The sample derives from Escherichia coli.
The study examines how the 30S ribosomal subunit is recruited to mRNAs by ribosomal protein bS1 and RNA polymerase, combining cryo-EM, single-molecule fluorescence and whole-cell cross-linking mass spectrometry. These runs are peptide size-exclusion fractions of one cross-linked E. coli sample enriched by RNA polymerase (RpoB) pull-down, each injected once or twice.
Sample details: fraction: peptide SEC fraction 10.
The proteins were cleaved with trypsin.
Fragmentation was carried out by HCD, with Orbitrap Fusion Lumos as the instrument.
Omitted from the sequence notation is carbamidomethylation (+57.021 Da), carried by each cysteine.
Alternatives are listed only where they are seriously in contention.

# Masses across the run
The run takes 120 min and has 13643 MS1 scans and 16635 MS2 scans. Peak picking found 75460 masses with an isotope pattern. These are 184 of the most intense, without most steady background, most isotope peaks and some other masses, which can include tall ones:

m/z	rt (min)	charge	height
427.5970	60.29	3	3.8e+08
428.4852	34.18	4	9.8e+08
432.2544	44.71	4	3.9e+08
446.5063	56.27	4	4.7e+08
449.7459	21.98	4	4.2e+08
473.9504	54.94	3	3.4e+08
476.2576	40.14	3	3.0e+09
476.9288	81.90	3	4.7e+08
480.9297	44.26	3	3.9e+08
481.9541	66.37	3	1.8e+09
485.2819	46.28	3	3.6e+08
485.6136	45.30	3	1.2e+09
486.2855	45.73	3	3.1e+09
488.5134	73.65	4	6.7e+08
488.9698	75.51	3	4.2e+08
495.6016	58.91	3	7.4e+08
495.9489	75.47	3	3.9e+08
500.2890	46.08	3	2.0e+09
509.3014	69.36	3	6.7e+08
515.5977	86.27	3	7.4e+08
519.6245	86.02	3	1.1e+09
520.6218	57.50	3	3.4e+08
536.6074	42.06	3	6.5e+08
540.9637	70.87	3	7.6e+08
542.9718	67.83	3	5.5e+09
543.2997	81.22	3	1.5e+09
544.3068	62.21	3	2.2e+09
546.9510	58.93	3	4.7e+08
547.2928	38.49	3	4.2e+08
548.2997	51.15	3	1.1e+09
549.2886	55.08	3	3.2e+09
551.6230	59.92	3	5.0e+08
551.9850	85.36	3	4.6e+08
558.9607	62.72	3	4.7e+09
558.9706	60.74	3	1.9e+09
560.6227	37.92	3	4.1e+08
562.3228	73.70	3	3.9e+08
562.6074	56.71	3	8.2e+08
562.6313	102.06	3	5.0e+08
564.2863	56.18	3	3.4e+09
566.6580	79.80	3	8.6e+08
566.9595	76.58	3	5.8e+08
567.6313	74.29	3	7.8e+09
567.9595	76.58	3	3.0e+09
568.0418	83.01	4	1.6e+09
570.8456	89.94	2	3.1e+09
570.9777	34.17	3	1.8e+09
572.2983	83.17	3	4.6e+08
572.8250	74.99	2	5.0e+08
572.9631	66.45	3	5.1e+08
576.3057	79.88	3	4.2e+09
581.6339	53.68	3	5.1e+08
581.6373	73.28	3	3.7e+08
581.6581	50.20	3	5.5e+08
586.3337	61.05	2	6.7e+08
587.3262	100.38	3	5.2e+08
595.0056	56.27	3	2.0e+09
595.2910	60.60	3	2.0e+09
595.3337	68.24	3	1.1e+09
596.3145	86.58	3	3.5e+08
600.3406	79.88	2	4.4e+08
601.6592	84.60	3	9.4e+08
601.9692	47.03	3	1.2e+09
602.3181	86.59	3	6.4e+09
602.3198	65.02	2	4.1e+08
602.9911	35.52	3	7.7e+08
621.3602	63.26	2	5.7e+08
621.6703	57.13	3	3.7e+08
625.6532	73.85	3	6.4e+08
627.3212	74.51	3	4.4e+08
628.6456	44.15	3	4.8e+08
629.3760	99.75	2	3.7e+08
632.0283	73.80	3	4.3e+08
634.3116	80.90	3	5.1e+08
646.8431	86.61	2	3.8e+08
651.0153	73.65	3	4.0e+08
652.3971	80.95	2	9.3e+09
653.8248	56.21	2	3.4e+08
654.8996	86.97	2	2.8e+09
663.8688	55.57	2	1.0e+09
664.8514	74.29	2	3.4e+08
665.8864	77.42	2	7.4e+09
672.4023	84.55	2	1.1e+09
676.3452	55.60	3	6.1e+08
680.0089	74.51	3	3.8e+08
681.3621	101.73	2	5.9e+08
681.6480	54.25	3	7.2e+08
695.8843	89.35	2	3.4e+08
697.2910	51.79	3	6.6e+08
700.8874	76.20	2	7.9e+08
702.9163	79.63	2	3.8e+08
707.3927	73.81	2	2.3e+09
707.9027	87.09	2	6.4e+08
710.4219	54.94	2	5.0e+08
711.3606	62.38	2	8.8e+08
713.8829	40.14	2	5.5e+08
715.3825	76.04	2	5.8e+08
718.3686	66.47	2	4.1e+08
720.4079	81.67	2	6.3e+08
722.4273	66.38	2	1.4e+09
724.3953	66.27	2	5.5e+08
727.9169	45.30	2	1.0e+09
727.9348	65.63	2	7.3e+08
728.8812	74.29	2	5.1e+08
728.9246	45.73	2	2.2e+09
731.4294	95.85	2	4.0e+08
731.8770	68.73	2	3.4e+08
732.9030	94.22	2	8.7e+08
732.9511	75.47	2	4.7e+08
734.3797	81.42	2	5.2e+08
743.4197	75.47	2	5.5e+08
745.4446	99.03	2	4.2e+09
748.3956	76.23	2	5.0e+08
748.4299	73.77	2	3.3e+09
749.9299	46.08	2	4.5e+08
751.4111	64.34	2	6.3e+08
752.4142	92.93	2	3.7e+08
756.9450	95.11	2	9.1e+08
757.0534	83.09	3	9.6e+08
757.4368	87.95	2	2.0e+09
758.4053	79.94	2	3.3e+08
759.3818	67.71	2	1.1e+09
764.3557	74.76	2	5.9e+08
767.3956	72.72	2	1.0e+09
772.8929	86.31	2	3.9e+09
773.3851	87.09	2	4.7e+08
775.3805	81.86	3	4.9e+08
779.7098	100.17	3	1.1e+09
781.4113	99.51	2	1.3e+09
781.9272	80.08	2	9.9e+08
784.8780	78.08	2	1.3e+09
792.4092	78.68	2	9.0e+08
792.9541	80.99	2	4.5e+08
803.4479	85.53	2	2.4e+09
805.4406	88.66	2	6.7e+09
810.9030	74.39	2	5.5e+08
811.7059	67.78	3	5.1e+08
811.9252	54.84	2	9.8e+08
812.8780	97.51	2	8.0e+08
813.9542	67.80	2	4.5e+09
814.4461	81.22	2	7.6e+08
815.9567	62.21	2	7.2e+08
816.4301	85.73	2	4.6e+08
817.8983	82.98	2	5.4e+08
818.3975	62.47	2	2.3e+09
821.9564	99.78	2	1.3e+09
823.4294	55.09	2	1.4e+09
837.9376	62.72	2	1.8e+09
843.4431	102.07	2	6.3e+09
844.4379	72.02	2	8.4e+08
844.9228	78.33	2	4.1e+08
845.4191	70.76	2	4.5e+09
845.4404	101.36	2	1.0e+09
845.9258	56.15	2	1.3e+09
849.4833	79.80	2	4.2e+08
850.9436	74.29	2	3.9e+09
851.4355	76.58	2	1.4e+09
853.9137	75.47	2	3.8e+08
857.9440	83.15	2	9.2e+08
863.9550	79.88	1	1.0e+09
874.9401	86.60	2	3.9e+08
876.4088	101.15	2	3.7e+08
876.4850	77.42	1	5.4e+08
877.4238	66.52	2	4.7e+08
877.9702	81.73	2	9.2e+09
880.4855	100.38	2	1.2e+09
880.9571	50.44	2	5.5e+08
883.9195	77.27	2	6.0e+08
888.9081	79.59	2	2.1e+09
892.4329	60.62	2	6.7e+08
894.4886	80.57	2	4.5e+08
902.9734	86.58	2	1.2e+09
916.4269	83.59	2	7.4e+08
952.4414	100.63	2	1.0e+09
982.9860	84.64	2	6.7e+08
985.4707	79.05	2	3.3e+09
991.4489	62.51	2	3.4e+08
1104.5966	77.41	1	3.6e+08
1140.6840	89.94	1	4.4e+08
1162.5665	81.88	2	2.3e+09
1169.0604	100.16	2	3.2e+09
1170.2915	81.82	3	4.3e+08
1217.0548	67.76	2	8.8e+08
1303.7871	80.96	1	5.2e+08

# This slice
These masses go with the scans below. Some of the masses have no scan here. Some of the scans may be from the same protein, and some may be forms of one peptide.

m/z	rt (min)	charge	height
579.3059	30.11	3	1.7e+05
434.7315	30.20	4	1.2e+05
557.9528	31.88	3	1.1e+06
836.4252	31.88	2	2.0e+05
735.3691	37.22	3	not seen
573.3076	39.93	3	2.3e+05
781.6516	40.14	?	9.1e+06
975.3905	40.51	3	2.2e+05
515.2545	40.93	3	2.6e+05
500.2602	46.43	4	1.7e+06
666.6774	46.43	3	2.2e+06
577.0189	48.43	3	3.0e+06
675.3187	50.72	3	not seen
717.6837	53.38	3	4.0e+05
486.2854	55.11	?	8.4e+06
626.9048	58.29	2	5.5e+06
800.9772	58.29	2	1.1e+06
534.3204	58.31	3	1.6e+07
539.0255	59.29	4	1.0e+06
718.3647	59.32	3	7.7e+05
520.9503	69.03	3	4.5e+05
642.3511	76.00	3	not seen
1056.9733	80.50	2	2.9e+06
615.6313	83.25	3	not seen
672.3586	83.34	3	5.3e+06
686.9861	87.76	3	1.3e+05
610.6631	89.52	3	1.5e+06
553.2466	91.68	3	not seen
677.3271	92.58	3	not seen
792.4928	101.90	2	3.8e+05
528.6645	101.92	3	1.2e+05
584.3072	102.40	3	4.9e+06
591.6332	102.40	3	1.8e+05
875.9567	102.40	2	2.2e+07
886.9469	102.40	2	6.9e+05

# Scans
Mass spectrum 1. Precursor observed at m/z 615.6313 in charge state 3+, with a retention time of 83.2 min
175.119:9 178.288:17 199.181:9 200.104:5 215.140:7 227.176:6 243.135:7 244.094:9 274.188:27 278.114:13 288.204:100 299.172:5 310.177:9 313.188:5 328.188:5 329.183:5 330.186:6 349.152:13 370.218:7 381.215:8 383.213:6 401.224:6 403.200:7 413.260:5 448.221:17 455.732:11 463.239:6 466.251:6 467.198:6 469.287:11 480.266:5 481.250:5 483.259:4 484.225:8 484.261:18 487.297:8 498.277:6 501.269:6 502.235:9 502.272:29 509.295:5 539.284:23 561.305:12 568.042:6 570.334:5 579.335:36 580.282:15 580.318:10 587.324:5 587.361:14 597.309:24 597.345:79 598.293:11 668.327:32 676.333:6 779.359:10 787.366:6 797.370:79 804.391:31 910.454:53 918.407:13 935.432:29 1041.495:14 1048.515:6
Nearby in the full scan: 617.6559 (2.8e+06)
Assignment: YNAVIDQMLEEGTAYK - 0.99
Assigned peaks:
ion	m/z
y7	797.37
y8	910.45
y6	668.33
b7	804.39
b8	935.43
y5	539.28
b4	448.22
y9	1041.50
b3	349.15
b8-NH3	918.41
b2	278.11
b5	561.31
y8^2	455.73
y7-H2O	779.36
y2	310.18
internal-QMLE	502.24
y3	381.22
b9	1048.52
b6	676.33
b7-NH3	787.37
internal-VID	328.19

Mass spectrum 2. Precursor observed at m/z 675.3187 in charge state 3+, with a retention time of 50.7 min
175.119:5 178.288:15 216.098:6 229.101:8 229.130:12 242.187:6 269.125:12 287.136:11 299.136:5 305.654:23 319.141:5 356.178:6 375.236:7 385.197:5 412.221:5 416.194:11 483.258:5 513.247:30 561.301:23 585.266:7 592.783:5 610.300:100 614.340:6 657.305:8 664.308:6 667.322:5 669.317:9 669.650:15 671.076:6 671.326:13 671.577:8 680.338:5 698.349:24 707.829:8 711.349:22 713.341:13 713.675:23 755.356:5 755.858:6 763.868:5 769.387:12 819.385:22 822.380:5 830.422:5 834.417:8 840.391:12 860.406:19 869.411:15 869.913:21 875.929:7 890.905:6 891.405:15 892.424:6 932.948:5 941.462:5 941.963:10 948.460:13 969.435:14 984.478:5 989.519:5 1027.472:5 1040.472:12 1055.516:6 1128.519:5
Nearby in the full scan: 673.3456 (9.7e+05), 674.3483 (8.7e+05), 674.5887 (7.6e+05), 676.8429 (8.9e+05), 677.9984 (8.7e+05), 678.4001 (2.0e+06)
Assignment: ASQPSNIASQAEETPPPHY - 0.99
Assigned peaks:
ion	m/z
y5	610.30
y4	513.25
b7	698.35
y5^2	305.65
y6	711.35
y16^2 isotope	869.91
y16-H2O^2	860.41
precursor-NH3^3	669.65
y16^2	869.41
y8	969.44
y7	840.39
b3-H2O	269.13
y9	1040.47
b8	769.39
b3	287.14
y3	416.19
precursor-H2O^3	669.32
b6	585.27
y6^2	356.18
b11	1055.52
internal-SQ	216.10
y7-H2O	822.38
y2	319.14
internal-PSNIA	483.26
b7-H2O	680.34
internal-PSNI	412.22
internal-PSN	299.14
b10	984.48

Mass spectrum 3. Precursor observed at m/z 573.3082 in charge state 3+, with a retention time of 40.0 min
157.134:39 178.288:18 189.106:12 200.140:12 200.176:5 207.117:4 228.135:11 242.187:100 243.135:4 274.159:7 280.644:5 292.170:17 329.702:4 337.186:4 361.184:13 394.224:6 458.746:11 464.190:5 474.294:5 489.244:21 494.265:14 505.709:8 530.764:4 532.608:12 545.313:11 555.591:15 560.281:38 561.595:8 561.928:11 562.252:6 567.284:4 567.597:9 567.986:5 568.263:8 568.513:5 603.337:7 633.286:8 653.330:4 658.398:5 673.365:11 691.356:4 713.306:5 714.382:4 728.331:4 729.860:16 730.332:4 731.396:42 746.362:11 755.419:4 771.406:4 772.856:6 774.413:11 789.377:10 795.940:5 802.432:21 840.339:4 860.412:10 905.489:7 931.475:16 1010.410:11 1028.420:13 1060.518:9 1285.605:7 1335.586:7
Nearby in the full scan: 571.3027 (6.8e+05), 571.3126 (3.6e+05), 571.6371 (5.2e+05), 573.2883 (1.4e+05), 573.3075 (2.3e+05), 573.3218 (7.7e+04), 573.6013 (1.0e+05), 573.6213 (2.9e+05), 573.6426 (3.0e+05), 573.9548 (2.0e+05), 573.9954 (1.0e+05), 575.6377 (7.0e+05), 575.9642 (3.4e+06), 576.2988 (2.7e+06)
Assignment: unidentified
Seems to contain ions of: EMLEHM[+15.9949]ASTLAQGER (3+), giving y3 361.18, y4 489.24, y5 560.28, y6 673.37, y7 774.41

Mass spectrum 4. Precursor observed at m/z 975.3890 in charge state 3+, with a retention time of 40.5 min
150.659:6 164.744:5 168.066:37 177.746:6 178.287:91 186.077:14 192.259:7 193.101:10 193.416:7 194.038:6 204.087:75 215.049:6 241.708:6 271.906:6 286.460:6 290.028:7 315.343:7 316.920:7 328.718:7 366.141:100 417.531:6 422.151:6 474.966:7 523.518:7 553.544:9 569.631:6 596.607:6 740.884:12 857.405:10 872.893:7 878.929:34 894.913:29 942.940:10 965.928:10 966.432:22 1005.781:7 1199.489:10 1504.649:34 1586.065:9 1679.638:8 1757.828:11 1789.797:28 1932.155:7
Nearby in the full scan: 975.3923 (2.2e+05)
Assignment: unidentified

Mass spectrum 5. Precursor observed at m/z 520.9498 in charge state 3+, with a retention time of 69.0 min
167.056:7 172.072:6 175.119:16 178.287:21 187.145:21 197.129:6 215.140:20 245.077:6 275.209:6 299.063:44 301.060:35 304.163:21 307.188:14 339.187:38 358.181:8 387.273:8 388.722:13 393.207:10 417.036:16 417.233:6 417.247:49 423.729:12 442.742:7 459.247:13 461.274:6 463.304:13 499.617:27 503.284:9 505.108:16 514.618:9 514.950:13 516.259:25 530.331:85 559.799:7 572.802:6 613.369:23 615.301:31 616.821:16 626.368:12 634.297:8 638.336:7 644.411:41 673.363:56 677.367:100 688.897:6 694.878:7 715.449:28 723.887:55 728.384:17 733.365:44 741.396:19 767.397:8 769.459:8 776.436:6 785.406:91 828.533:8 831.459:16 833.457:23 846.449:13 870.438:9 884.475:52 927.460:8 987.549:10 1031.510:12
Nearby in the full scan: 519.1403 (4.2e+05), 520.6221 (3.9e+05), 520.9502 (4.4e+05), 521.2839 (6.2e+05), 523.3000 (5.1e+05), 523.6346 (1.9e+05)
Assignment: KLEDELGVM[+15.9949]LLER - 0.99
Assigned peaks:
ion	m/z
y5	677.37
b7	785.41
y4	530.33
b8	884.48
y3	417.25
y5^2	339.19
b5	615.30
precursor-CH4SO^3	499.62
b9^2	516.26
y7	833.46
y5-CH4SO	613.37
y2	304.16
b6	728.38
y1	175.12
y5-CH4SO^2	307.19
precursor-H2O^3	514.95
y6^2	388.72
b9	1031.51
b7^2	393.21
b7-H2O	767.40
y7-CH4SO	769.46
b8^2	442.74
y6	776.44
y7^2	417.23
b10^2	572.80
internal-ED	245.08

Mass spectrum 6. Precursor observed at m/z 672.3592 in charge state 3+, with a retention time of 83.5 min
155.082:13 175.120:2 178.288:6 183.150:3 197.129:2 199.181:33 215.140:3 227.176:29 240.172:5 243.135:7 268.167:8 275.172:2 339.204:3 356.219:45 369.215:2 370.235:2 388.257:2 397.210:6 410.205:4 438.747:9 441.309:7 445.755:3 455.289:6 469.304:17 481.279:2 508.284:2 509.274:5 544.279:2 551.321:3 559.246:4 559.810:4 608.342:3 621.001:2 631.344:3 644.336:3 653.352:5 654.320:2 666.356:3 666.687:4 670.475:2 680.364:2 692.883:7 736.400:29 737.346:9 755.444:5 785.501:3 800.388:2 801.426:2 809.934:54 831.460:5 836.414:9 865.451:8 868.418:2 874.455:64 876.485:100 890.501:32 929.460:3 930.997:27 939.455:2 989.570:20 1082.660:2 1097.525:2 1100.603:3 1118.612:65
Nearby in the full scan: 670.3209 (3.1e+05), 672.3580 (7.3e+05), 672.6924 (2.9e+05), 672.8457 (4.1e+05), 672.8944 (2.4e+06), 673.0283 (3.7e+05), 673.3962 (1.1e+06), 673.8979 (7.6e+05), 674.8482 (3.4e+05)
Assignment: GPIEFSNQELDDLIIRR - 0.99
Assigned peaks:
ion	m/z
y14^2	874.46
y13^2	809.93
y12^2	736.40
y15^2	931.00
b2	155.08
y14-H2O^2	865.45
b3	268.17
y11^2	692.88
b4	397.21
internal-DLII	455.29
y16^3	653.35
a3	240.17
precursor-NH3^3	666.69
precursor-H2O^3	666.36
y6	785.50
y1	175.12
a4	369.22
y5	670.48
b10-H2O	1097.53
y15^3	621.00
y13-NH3^2	801.43
b5	544.28

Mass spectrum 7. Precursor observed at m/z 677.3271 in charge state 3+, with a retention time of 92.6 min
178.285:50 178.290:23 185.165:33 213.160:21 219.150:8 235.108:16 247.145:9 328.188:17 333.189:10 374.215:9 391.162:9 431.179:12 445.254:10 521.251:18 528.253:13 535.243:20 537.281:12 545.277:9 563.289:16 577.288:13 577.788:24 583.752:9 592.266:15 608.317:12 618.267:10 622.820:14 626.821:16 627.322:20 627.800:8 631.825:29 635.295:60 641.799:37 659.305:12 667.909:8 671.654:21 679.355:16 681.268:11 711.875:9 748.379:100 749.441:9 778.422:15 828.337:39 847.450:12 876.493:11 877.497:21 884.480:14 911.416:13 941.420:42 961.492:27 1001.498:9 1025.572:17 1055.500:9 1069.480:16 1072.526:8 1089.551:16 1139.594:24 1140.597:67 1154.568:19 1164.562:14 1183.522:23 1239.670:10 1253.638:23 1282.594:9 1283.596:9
Assignment: YRDMDFIQNVLNGMASR - 0.99
Assigned peaks:
ion	m/z
y7	748.38
y6	635.30
b7	941.42
b6	828.34
b10^2	641.80
internal-VL-CO	185.17
y9	961.49
b9	1183.52
internal-VL	213.16
precursor-NH3^3	671.65
b8^2	535.24
y5	521.25
y10	1089.55
b8	1069.48
b9^2	592.27
y8	847.45
b5	681.27
y6-NH3	618.27
y3	333.19
b9-NH3^2	583.75
b10 isotope	1283.60
y10^2	545.28
b10	1282.59
y10-NH3	1072.53

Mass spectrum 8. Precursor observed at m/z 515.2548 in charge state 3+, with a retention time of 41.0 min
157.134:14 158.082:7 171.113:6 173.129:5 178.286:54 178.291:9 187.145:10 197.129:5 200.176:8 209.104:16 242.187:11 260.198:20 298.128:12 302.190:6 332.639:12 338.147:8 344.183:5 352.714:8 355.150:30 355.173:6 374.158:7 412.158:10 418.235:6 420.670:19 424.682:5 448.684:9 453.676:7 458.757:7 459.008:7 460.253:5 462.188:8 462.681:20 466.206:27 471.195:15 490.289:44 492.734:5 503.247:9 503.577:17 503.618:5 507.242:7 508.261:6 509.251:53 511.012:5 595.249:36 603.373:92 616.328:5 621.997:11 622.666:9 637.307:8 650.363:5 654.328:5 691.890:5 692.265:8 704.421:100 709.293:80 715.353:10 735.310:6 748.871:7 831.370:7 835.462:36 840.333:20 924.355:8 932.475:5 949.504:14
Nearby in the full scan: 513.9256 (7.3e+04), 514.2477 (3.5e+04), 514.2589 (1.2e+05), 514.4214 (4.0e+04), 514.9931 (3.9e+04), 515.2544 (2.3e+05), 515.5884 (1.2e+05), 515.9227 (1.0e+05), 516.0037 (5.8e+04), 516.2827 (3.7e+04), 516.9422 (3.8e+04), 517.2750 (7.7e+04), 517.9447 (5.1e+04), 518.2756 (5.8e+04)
Assignment: HAEQENMTLTELK - 0.99
Assigned peaks:
ion	m/z
y6	704.42
y5	603.37
b6	709.29
precursor-H2O^3	509.25
y4	490.29
y7	835.46
b5	595.25
b6^2	355.15
b4	466.21
b8-NH3^2	462.68
y2	260.20
b7	840.33
b7^2	420.67
b2	209.10
b8^2	471.20
y8	949.50
b5^2	298.13
y2-H2O	242.19
b7-NH3^2	412.16
y6^2	352.71
b6-NH3	692.27
b8-NH3	924.36
b8-H2O^2	462.19
b3	338.15
y5^2	302.19
y7^2	418.24
internal-LTE	344.18
y8-NH3	932.48

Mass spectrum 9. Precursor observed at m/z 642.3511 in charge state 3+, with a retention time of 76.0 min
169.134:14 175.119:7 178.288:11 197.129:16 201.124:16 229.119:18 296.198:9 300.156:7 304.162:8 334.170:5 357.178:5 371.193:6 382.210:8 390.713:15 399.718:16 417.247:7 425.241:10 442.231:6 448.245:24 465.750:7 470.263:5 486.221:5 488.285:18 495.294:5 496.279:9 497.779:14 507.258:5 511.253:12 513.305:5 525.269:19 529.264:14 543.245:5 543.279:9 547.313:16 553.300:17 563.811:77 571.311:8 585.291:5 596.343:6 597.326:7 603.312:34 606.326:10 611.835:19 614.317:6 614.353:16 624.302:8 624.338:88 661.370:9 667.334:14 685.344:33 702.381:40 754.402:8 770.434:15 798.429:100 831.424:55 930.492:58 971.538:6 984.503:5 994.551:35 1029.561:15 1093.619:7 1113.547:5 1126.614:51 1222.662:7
Assignment: RWPGSTLPVVEVDALER as its M+1 isotope - 0.99
Assigned peaks:
ion	m/z
b7	798.43
y10^2	563.81
y8	930.49
y7	831.42
y10	1126.61
y6	702.38
b9	994.55
y5	603.31
b6	685.34
b8^2	448.25
b11^2	611.84
y4	488.29
internal-VE	229.12
internal-PGSTLP	553.30
b10^2	547.31
internal-PV	197.13
internal-VE-CO	201.12
b7^2	399.72
a7	770.43
y9	1029.56
b7-H2O^2	390.71
internal-PV-CO	169.13
b6-H2O	667.33
b9^2	497.78
internal-PVVE	425.24
internal-PVV	296.20
b12^2	661.37
y2	304.16
b14^2	754.40
y8^2	465.75
y1	175.12
b10	1093.62
internal-DAL	300.16
y3	417.25
b11	1222.66
b6-H2O^2	334.17

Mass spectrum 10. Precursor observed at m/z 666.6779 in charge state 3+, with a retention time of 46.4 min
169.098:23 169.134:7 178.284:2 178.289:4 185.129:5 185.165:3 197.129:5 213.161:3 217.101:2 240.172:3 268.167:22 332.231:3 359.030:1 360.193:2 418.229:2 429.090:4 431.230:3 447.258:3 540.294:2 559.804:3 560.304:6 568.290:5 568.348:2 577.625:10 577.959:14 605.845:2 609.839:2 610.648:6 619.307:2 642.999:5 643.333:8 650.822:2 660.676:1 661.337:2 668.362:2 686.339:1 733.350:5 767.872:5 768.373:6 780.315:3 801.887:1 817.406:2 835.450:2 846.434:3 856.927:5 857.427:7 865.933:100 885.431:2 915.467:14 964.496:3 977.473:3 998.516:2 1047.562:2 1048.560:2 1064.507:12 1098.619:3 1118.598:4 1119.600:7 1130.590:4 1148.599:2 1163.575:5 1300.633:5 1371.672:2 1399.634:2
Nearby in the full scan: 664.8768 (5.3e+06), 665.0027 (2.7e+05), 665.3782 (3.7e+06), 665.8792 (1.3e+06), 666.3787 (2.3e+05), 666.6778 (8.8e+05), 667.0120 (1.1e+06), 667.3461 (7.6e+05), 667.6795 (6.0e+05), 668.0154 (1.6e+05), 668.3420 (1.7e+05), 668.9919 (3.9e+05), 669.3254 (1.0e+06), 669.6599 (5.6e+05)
Assignment: APVPVYAHVSMINGDDGKK - 0.99
Assigned peaks:
ion	m/z
y16^2	865.93
b2	169.10
b3	268.17
y17^2	915.47
y16^3 isotope	577.96
y10	1064.51
y16^3	577.63
y18^3 isotope	643.33
internal-PV-CO	169.13
y16-NH3^2	857.43
y14^2 isotope	768.37
y17^3	610.65
y14^2	767.87
internal-PV	197.13
y18^3	643.00
y16-H2O^2	856.93
y11	1163.58
y7	733.35
internal-PVYAH	568.29
y12	1300.63
y3	332.23
y4	447.26
y8	846.43
a3	240.17
internal-PVYA	431.23
y9	977.47
b8	835.45
y15^2	817.41
internal-PVY	360.19
y12^2	650.82
b8^2	418.23
y6	619.31
y13	1371.67
y13^2	686.34
precursor-H2O^3	660.68

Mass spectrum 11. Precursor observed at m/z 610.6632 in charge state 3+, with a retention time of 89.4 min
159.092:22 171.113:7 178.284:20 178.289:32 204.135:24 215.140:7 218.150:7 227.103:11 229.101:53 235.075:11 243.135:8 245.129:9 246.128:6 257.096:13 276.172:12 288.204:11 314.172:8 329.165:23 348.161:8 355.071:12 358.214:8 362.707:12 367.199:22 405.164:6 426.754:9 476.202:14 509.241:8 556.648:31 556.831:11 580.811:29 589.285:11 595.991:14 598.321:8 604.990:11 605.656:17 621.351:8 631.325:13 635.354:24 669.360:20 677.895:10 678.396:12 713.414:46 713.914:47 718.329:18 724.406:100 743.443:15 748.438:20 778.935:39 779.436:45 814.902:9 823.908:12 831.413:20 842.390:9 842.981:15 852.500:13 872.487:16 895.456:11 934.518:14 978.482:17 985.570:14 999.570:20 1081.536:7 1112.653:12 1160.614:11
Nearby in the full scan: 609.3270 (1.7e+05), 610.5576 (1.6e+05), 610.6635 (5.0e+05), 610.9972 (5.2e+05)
Assignment: QVLEQAPEWLNGFVAK as its M+1 isotope - 0.60
Assigned peaks:
ion	m/z
y10^2	580.81
y6	635.35
W immonium	159.09
b6	669.36
y7	748.44
y8	934.52
b8	895.46
y10	1160.61
b5	598.32
b9	1081.54
y2	218.15

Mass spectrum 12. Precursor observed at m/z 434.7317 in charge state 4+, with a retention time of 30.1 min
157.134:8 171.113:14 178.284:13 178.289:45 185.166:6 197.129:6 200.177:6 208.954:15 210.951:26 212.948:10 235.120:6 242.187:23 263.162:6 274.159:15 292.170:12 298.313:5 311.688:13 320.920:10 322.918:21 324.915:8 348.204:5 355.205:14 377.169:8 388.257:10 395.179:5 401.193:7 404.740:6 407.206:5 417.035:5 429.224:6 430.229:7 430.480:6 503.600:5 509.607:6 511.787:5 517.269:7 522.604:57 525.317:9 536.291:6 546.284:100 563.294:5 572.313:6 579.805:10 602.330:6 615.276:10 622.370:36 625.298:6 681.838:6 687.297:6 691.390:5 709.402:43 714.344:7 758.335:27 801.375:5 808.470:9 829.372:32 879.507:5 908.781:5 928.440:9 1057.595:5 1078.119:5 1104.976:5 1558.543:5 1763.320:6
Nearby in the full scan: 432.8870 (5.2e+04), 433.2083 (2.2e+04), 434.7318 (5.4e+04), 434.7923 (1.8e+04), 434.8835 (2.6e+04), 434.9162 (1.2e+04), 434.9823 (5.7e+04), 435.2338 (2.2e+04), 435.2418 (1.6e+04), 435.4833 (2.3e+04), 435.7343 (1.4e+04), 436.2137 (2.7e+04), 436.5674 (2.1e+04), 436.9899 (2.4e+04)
Assignment: VAEREEE[+14.0157]AVSPHLQK - 0.85
Assigned peaks:
ion	m/z
y14^3	546.28
y13^3	522.60
y6	709.40
y5	622.37
y6^2	355.21
b2	171.11
y5^2	311.69
y3	388.26
y4	525.32
b8	928.44
y7	808.47
b6	714.34
precursor-H2O^4	430.23
precursor-H2O^4 isotope	430.48
internal-PH	235.12
y7^2	404.74
y4^2	263.16
y9^2	511.79
internal-PHL	348.20
y8	879.51
y6-H2O	691.39

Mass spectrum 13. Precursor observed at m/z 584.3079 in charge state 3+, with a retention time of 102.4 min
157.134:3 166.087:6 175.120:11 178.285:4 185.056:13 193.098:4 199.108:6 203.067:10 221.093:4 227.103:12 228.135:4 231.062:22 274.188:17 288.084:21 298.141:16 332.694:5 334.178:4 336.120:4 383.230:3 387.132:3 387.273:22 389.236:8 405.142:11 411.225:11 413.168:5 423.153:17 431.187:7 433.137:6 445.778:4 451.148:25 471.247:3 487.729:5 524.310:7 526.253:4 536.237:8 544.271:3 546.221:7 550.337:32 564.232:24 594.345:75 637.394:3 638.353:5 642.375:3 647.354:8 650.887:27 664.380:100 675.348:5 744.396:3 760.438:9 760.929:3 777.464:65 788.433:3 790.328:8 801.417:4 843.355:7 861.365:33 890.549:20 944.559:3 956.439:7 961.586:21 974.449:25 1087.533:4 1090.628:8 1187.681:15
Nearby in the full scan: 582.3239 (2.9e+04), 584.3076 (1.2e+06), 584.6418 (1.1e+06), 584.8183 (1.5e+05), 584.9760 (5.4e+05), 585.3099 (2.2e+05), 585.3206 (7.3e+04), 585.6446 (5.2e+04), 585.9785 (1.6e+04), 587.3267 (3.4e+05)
Assignment: DDGYLPEALLNYLVR - 0.99
Assigned peaks:
ion	m/z
y5	664.38
y10^2	594.35
y6	777.46
b8	861.37
y4	550.34
y11^2	650.89
b9	974.45
b4	451.15
b5	564.23
b2	231.06
y3	387.27
b3	288.08
y8	961.59
y7	890.55
a4	423.15
y2	274.19
internal-PEA	298.14
y10	1187.68
internal-PE	227.10
internal-LPEA	411.23
y1	175.12
a2	203.07
y6-NH3	760.44
y6^2	389.24
y5-NH3	647.35
y9	1090.63
b7	790.33
a5	536.24
b8-H2O	843.36
internal-PEALL	524.31
b9-H2O	956.44
b5-H2O	546.22
internal-PE-CO	199.11
b4-H2O	433.14
internal-PEALLN	638.35
y5^2	332.69
y7^2	445.78
internal-GY	221.09
internal-LN	228.14
internal-GY-CO	193.10
b10	1087.53
internal-DGY	336.12
internal-GYL	334.18
y8-NH3	944.56
y13^2	760.93
y11-NH3^2	642.38

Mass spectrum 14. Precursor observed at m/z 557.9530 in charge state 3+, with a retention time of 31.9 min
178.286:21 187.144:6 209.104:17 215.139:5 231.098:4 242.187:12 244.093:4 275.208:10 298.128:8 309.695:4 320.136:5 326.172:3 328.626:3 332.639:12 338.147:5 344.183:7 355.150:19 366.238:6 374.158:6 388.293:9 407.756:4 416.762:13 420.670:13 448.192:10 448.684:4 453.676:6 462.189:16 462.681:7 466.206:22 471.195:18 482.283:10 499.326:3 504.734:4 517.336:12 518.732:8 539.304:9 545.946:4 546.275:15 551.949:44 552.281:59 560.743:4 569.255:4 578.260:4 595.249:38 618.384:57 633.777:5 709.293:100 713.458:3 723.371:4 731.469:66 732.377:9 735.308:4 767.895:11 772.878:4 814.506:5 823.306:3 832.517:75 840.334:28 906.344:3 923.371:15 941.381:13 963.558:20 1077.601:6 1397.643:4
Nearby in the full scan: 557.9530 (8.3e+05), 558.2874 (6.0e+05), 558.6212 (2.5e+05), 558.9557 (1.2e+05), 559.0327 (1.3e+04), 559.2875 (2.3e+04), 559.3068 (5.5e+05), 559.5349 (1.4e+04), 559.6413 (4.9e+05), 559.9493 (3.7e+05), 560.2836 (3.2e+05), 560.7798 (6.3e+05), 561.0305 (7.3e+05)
Compared with scan 8, the neutral mass is about 128.09 Da heavier. Recurring here: scan 8's b4, b5, b5^2, b6, b6^2, b7, b7^2 and b8^2. Moved by the same mass, divided by the ion's charge: that scan's y2 to 388.29 (y3 here), y4 to 618.38 (y5 here), y5 to 731.47 (y6 here), y5^2 to 366.24 (y6^2 here), y6 to 832.52 (y7 here).
Assignment: HAEQENMTLTELKK - 0.99
Assigned peaks:
ion	m/z
b6	709.29
y7	832.52
y6	731.47
precursor-NH3^3	552.28
y5	618.38
precursor-H2O^3	551.95
b5	595.25
b7	840.33
b4	466.21
y8	963.56
b6^2	355.15
b8^2	471.20
b2	209.10
b8-H2O^2	462.19
b8-H2O	923.37
b8	941.38
y7^2	416.76
b7^2	420.67
internal-LK	242.19
y4	517.34
y13^2	767.90
y8^2	482.28
b4-H2O	448.19
y2	275.21
y9^2	539.30
y12^2	732.38
y3	388.29
b9-H2O^2	518.73
b5^2	298.13
b8-NH3^2	462.68
internal-LTE	344.18
internal-TL-CO	187.14
y6^2	366.24
y9	1077.60
b11-H2O^2	633.78
internal-TL	215.14
y7-H2O	814.51
b3	338.15
b3-H2O	320.14
y7-H2O^2	407.76
internal-TE	231.10
b10-H2O^2	569.26
b10^2	578.26
b12	1397.64
y12-H2O^2	723.37
internal-EN	244.09
y5^2	309.70
y6-H2O	713.46
y4-H2O	499.33
internal-LTE-H2O	326.17
b7-NH3	823.31

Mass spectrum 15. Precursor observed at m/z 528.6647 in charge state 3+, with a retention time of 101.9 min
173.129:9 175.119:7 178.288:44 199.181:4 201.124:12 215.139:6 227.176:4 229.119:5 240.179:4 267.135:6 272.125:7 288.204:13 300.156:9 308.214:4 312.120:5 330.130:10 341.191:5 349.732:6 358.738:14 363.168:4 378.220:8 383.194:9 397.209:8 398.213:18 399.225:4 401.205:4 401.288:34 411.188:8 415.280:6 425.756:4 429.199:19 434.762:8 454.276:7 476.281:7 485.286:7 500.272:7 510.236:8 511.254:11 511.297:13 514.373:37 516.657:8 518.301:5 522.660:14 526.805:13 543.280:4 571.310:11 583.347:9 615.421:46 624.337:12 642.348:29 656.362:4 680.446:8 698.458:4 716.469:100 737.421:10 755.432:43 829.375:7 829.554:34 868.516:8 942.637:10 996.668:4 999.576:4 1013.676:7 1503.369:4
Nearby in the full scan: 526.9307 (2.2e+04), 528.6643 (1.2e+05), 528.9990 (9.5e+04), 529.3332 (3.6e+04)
Assignment: LSAAEVALITTLLLR - 0.98
Assigned peaks:
ion	m/z
y6	716.47
y5	615.42
b8	755.43
y4	514.37
y7	829.55
y3	401.29
b7	642.35
precursor-H2O^3	522.66
y6^2	358.74
y2	288.20
b7-H2O	624.34
b2	201.12
b6	571.31
y8	942.64
b8-H2O	737.42
a2	173.13
internal-AEV	300.16
b9	868.52
y9	1013.68
y1	175.12
internal-AAE	272.13
y6-H2O^2	349.73
y7^2	415.28
internal-IT	215.14
internal-EV	229.12
y5^2	308.21
internal-LI	227.18
y6-H2O	698.46
internal-LI-CO	199.18

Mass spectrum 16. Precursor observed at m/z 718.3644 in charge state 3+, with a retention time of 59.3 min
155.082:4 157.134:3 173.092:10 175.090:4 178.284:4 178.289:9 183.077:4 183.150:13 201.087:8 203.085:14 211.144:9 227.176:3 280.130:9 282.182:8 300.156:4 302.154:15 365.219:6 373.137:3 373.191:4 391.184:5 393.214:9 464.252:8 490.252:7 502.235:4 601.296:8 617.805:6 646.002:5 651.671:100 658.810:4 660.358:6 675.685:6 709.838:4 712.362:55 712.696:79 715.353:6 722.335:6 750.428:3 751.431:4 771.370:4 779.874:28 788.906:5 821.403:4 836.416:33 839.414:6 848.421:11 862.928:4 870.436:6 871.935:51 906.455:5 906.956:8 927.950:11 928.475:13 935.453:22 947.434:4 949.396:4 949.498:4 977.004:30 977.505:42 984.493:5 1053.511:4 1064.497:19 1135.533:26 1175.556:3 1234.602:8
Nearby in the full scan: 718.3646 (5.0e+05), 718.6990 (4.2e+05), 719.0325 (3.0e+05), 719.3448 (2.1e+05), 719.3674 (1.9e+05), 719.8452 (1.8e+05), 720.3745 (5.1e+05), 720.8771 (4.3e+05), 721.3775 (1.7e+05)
Assignment: EAPLAIELDHDKVMNMQAK - 0.99
Assigned peaks:
ion	m/z
y17^3	651.67
precursor-NH3^3	712.70
precursor-H2O^3	712.36
y15^2	871.94
y17^2 isotope	977.51
y14^2	836.42
y17^2	977.00
y13^2	779.87
internal-PL-CO	183.15
y16^2	928.48
a2	173.09
b4-H2O	393.21
b3-H2O	280.13
internal-PL	211.14
internal-APL	282.18
b5-H2O	464.25
y10^2	601.30
b2	201.09
y12^2	715.35
y6	722.34
y7	821.40
y15-H2O^2	862.93
b2-H2O	183.08
y8	949.50
y11^2	658.81

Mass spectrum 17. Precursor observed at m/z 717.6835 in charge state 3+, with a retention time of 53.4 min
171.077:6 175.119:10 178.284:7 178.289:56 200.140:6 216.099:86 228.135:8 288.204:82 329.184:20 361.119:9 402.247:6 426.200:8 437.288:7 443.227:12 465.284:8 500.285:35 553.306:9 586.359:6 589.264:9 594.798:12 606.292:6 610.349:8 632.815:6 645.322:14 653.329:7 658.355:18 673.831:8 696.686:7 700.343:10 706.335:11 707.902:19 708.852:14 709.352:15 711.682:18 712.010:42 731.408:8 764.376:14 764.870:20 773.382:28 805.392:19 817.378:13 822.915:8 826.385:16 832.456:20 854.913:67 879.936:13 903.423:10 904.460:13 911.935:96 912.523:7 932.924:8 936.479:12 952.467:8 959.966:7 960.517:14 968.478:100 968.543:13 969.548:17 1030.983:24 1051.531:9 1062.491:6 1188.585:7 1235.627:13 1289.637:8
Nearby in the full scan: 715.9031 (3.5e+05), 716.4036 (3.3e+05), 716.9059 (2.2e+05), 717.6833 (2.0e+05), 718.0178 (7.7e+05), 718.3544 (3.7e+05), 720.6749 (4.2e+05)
Assignment: TNLNYQQTHFVM[+15.9949]SAPDIR - 0.99
Assigned peaks:
ion	m/z
y16^2	968.48
y15^2	911.94
b2	216.10
y2	288.20
y14^2	854.91
precursor-NH3^3	712.01
y4	500.29
y13^2	773.38
b3	329.18
y13-NH3^2	764.87
y7	805.39
precursor-H2O^3	711.68
y6	658.36
b14^2	826.39
y12^2	709.35
y13-H2O^2	764.38
y11^2	645.32
b14-H2O^2	817.38
y8	904.46
y15-CH4SO^2	879.94
y16-CH4SO^2	936.48
y10^2	594.80
b4	443.23
y12-H2O^2	700.34
y1	175.12
y15-NH3^2	903.42
y9	1051.53
b5-NH3	589.26
y11	1289.64
internal-NL	228.14
b11^2	673.83
b4-NH3	426.20
y14-CH4SO^2	822.92
y10	1188.59
y16-NH3^2	959.97
b5	606.29
internal-NL-CO	200.14

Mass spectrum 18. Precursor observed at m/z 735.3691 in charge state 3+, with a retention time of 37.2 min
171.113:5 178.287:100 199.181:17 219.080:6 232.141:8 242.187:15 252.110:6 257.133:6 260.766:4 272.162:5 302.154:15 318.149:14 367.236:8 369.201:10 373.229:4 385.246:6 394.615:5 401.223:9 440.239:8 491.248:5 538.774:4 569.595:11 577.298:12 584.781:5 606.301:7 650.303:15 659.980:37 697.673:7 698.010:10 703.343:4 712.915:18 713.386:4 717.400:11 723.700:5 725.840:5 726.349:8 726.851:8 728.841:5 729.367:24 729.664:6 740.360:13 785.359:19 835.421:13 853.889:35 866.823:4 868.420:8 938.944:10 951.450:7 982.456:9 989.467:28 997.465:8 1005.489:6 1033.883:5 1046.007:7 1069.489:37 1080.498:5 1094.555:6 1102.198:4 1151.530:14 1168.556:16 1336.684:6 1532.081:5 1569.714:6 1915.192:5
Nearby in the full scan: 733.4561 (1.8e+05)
Assignment: LLTGIHNEDTIEQYHAHGR - 0.99
Assigned peaks:
ion	m/z
y17^3	659.98
y14^2	853.89
y17^2	989.47
precursor-H2O^3	729.37
y13^2	785.36
a2	199.18
y6	740.36
y5	577.30
y18^3 isotope	698.01
y16^2	938.94
y3	369.20
y8	997.47
y7	868.42
b4-H2O	367.24
y4	440.24
y2	232.14
y18^3	697.67
y10^2	606.30
y18^2	1046.01
b10	1094.56
b12	1336.68
b4	385.25
y13	1569.71
internal-LTG	272.16
b10-H2O^2	538.77

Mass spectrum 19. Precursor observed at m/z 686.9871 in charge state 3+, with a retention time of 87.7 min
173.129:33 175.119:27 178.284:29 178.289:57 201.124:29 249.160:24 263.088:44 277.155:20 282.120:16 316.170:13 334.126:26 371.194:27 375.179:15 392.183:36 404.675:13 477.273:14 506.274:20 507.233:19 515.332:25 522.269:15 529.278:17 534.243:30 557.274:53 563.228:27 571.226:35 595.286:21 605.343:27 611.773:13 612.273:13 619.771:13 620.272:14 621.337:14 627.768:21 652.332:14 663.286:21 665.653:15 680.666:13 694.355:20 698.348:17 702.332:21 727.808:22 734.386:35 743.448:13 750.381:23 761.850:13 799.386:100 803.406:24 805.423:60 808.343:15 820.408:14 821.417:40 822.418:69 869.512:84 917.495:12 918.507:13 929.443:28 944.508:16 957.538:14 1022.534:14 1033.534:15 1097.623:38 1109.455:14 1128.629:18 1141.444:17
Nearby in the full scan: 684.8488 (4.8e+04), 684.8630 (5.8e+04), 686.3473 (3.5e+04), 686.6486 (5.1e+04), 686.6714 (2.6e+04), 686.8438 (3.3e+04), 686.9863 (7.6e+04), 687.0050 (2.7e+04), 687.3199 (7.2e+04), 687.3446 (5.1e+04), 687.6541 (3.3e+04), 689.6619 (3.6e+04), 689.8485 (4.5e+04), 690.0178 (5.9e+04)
Assignment: unidentified

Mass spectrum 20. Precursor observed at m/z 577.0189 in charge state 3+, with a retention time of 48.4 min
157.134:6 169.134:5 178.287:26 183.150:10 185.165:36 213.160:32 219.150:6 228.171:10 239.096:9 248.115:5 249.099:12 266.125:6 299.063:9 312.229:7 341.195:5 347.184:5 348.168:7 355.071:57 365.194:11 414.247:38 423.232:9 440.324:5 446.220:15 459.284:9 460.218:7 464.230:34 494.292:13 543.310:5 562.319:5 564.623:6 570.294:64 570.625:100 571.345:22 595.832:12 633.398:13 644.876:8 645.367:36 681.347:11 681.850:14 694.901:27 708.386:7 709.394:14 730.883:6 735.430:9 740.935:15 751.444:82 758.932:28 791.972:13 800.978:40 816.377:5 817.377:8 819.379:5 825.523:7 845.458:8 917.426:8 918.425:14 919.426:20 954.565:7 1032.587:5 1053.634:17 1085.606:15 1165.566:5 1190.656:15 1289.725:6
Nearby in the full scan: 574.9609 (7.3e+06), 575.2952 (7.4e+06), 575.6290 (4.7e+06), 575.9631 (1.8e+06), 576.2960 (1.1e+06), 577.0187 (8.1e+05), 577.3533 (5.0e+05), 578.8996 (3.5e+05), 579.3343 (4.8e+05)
Assignment: KVLVVSADVYRPAAIK - 0.99
Assigned peaks:
ion	m/z
y14^2	751.44
y15^2	800.98
y12^2	645.37
y13^2	694.90
precursor-NH3^3	571.35
y10-H2O	1085.61
y11	1190.66
b15^2	791.97
y11^2	595.83
b2	228.17
b14^2	735.43
y8^2	459.28
internal-VLV	312.23
y12	1289.73
y9	1032.59
b4	440.32
y10-H2O^2	543.31

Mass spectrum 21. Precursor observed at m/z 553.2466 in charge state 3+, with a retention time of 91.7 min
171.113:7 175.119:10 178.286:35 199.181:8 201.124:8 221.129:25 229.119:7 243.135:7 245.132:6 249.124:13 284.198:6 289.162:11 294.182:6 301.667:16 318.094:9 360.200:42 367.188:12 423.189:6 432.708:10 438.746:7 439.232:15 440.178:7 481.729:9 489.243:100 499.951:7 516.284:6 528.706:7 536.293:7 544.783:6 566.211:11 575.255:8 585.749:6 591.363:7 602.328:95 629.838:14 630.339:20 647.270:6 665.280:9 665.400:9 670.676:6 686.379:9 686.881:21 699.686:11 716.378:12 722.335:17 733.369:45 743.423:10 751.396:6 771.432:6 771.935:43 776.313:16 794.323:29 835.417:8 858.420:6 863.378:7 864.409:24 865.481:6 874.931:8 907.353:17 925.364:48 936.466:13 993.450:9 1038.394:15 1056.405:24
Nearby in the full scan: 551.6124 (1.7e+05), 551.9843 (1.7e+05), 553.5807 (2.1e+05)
Assignment: TFSDDVEMMLEANR - 0.99
Assigned peaks:
ion	m/z
y4	489.24
y5	602.33
b8	925.36
y6	733.37
y3	360.20
b7	794.32
a2	221.13
b9	1056.41
y7	864.41
b8-H2O	907.35
y5^2	301.67
b7-H2O	776.31
b9-H2O	1038.39
b2	249.12
y6^2	367.19
b5	566.21
y2	289.16
y7^2	432.71
y1	175.12
y8	993.45
b6	665.28
internal-SDD	318.09
internal-VE-CO	201.12
internal-VE	229.12
internal-LE	243.14
b6-H2O	647.27
internal-ML	245.13

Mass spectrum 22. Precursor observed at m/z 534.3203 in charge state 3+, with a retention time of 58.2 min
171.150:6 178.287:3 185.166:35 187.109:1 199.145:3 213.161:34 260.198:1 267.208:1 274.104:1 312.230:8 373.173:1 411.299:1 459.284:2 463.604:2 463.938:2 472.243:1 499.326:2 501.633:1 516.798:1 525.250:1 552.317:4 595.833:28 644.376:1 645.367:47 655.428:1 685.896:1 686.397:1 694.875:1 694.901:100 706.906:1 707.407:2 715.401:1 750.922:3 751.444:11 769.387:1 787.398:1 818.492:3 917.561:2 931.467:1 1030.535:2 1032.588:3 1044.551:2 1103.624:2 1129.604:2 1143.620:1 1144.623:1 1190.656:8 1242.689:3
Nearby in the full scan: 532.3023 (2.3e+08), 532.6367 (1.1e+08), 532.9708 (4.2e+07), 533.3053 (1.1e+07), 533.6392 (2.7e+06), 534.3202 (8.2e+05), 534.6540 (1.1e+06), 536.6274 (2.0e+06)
Relative to scan 20, the neutral mass is about 128.10 Da lighter. Shared peaks include that scan's y8^2, y9, y11, y11^2, y12^2, y13^2 and y14^2. Moved by the same mass: that scan's b4 to 312.23 (b3 here).
Assignment: VLVVSADVYRPAAIK - 0.99
Assigned peaks:
ion	m/z
y13^2	694.90
y12^2	645.37
a2	185.17
b2	213.16
y11^2	595.83
y14^2	751.44
y11	1190.66
b3	312.23
internal-VV-CO	171.15
y10^2	552.32
internal-VV	199.15
y7	818.49
y9	1032.59
y13^3 isotope	463.94
y8	917.56
y10	1103.62
y8^2	459.28
y5	499.33
y13^3	463.60
y2	260.20
y6	655.43
b4	411.30
internal-VS	187.11
y9^2	516.80
y13-H2O^2 isotope	686.40
y13-H2O^2	685.90
internal-SAD	274.10
internal-VSAD	373.17

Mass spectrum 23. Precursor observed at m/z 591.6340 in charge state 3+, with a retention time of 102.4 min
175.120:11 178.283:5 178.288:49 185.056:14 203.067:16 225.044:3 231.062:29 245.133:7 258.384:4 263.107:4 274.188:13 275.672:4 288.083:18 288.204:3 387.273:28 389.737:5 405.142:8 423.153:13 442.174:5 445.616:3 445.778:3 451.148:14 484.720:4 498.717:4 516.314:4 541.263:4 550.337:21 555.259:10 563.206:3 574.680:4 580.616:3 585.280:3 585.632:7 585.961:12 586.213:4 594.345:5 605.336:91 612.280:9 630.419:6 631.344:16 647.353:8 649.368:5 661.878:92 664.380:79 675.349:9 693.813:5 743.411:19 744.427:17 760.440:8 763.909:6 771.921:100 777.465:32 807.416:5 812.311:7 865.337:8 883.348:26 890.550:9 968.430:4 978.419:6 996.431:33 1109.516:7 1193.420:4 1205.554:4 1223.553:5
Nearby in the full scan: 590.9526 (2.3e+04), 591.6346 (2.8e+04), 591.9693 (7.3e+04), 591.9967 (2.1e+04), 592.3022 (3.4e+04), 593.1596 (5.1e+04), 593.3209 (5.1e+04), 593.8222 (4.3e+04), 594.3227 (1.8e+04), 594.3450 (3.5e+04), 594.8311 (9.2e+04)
Against scan 13, the neutral mass is about 21.98 Da heavier. Recurring here: scan 13's y1, y2, y3, y4, y5, y6, y7 and y7^2. Moved by the same mass, divided by the ion's charge: that scan's b7 to 812.31, b8 to 883.35, b9 to 996.43, b10 to 1109.52, y10^2 to 605.34.
Assignment: DDGYLPEALLNYLVR with a sodium ion in place of a proton (+21.982 Da); the site is not settled - 0.90
Assigned peaks:
ion	m/z
y13^2	771.92
y11^2	661.88
y10^2	605.34
y5	664.38
b9	996.43
y6	777.47
b2	231.06
y3	387.27
b8	883.35
y4	550.34
y12^2	743.41
b3	288.08
a2	203.07
b4	451.15
y2	274.19
a4	423.15
precursor-NH3^3	585.96
y1	175.12
y7	890.55
b8-H2O	865.34
y6-NH3	760.44
y5-NH3	647.35
precursor-H2O^3	585.63
b7	812.31
b10	1109.52
b9-H2O	978.42
b11	1223.55
y4^2	275.67
b11-H2O	1205.55
y7^2	445.78

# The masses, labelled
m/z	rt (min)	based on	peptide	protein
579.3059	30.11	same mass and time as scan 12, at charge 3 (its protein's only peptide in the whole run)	VAEREEE[+14.0157]AVSPHLQK	rluC (rests on one peptide)
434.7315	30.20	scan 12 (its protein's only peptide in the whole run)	VAEREEE[+14.0157]AVSPHLQK	rluC (rests on one peptide)
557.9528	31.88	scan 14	HAEQENMTLTELKK	yqfB
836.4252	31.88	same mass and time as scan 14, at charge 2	HAEQENMTLTELKK	yqfB
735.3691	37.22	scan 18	LLTGIHNEDTIEQYHAHGR	argG
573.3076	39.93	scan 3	not assigned	-
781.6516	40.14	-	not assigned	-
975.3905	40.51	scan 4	not assigned	-
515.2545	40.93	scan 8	HAEQENMTLTELK	yqfB
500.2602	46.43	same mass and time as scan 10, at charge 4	APVPVYAHVSMINGDDGKK	gltX
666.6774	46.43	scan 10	APVPVYAHVSMINGDDGKK	gltX
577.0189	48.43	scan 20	KVLVVSADVYRPAAIK	ffh
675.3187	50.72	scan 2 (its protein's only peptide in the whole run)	ASQPSNIASQAEETPPPHY	slyX (rests on one peptide)
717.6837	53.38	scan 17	TNLNYQQTHFVM[+15.9949]SAPDIR	engB
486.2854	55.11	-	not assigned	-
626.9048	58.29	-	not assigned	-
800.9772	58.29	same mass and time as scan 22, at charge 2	VLVVSADVYRPAAIK	ffh
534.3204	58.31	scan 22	VLVVSADVYRPAAIK	ffh
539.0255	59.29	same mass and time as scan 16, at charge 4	EAPLAIELDHDKVMNMQAK	rplY
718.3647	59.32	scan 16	EAPLAIELDHDKVMNMQAK	rplY
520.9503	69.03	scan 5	KLEDELGVM[+15.9949]LLER	oxyR
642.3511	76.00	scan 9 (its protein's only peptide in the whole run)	RWPGSTLPVVEVDALER as its M+1 isotope	menC (rests on one peptide)
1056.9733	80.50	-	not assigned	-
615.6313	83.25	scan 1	YNAVIDQMLEEGTAYK	gltX
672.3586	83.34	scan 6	GPIEFSNQELDDLIIRR	gltX
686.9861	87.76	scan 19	not assigned	-
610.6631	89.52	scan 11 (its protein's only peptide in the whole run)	QVLEQAPEWLNGFVAK as its M+1 isotope (uncertain)	ispE, if the peptide is right (rests on one peptide)
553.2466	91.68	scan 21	TFSDDVEMMLEANR	argG
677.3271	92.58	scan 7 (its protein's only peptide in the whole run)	YRDMDFIQNVLNGMASR	acpH (rests on one peptide)
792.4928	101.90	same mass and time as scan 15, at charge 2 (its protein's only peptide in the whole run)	LSAAEVALITTLLLR	yceH (rests on one peptide)
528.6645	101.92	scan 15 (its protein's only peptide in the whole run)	LSAAEVALITTLLLR	yceH (rests on one peptide)
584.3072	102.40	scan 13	DDGYLPEALLNYLVR	gltX
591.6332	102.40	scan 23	DDGYLPEALLNYLVR + a sodium ion in place of a proton (+21.982 Da) (site open)	gltX
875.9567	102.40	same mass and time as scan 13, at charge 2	DDGYLPEALLNYLVR	gltX
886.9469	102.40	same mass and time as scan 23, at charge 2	DDGYLPEALLNYLVR + a sodium ion in place of a proton (+21.982 Da) (site open)	gltX

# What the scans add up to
- Scans 1, 6, 10, 13 and 23: 4 peptides of Glutamate--tRNA ligase (gltX, Q8XBN2). These scans cover residues 82-97, 158-174, 219-237 and 252-266 of its 471 residues.
- Scans 8 and 14: 2 peptides of N(4)-acetylcytidine amidohydrolase (yqfB, P67604). These scans cover residues 70-83 of its 103 residues.
- Scans 18 and 21: 2 peptides of Argininosuccinate synthase (argG, Q8X9M0). These scans cover residues 253-266 and 307-325 of its 447 residues.
- Scans 20 and 22: 2 peptides of Signal recognition particle protein (ffh, P0AGD9). These scans cover residues 131-146 of its 453 residues.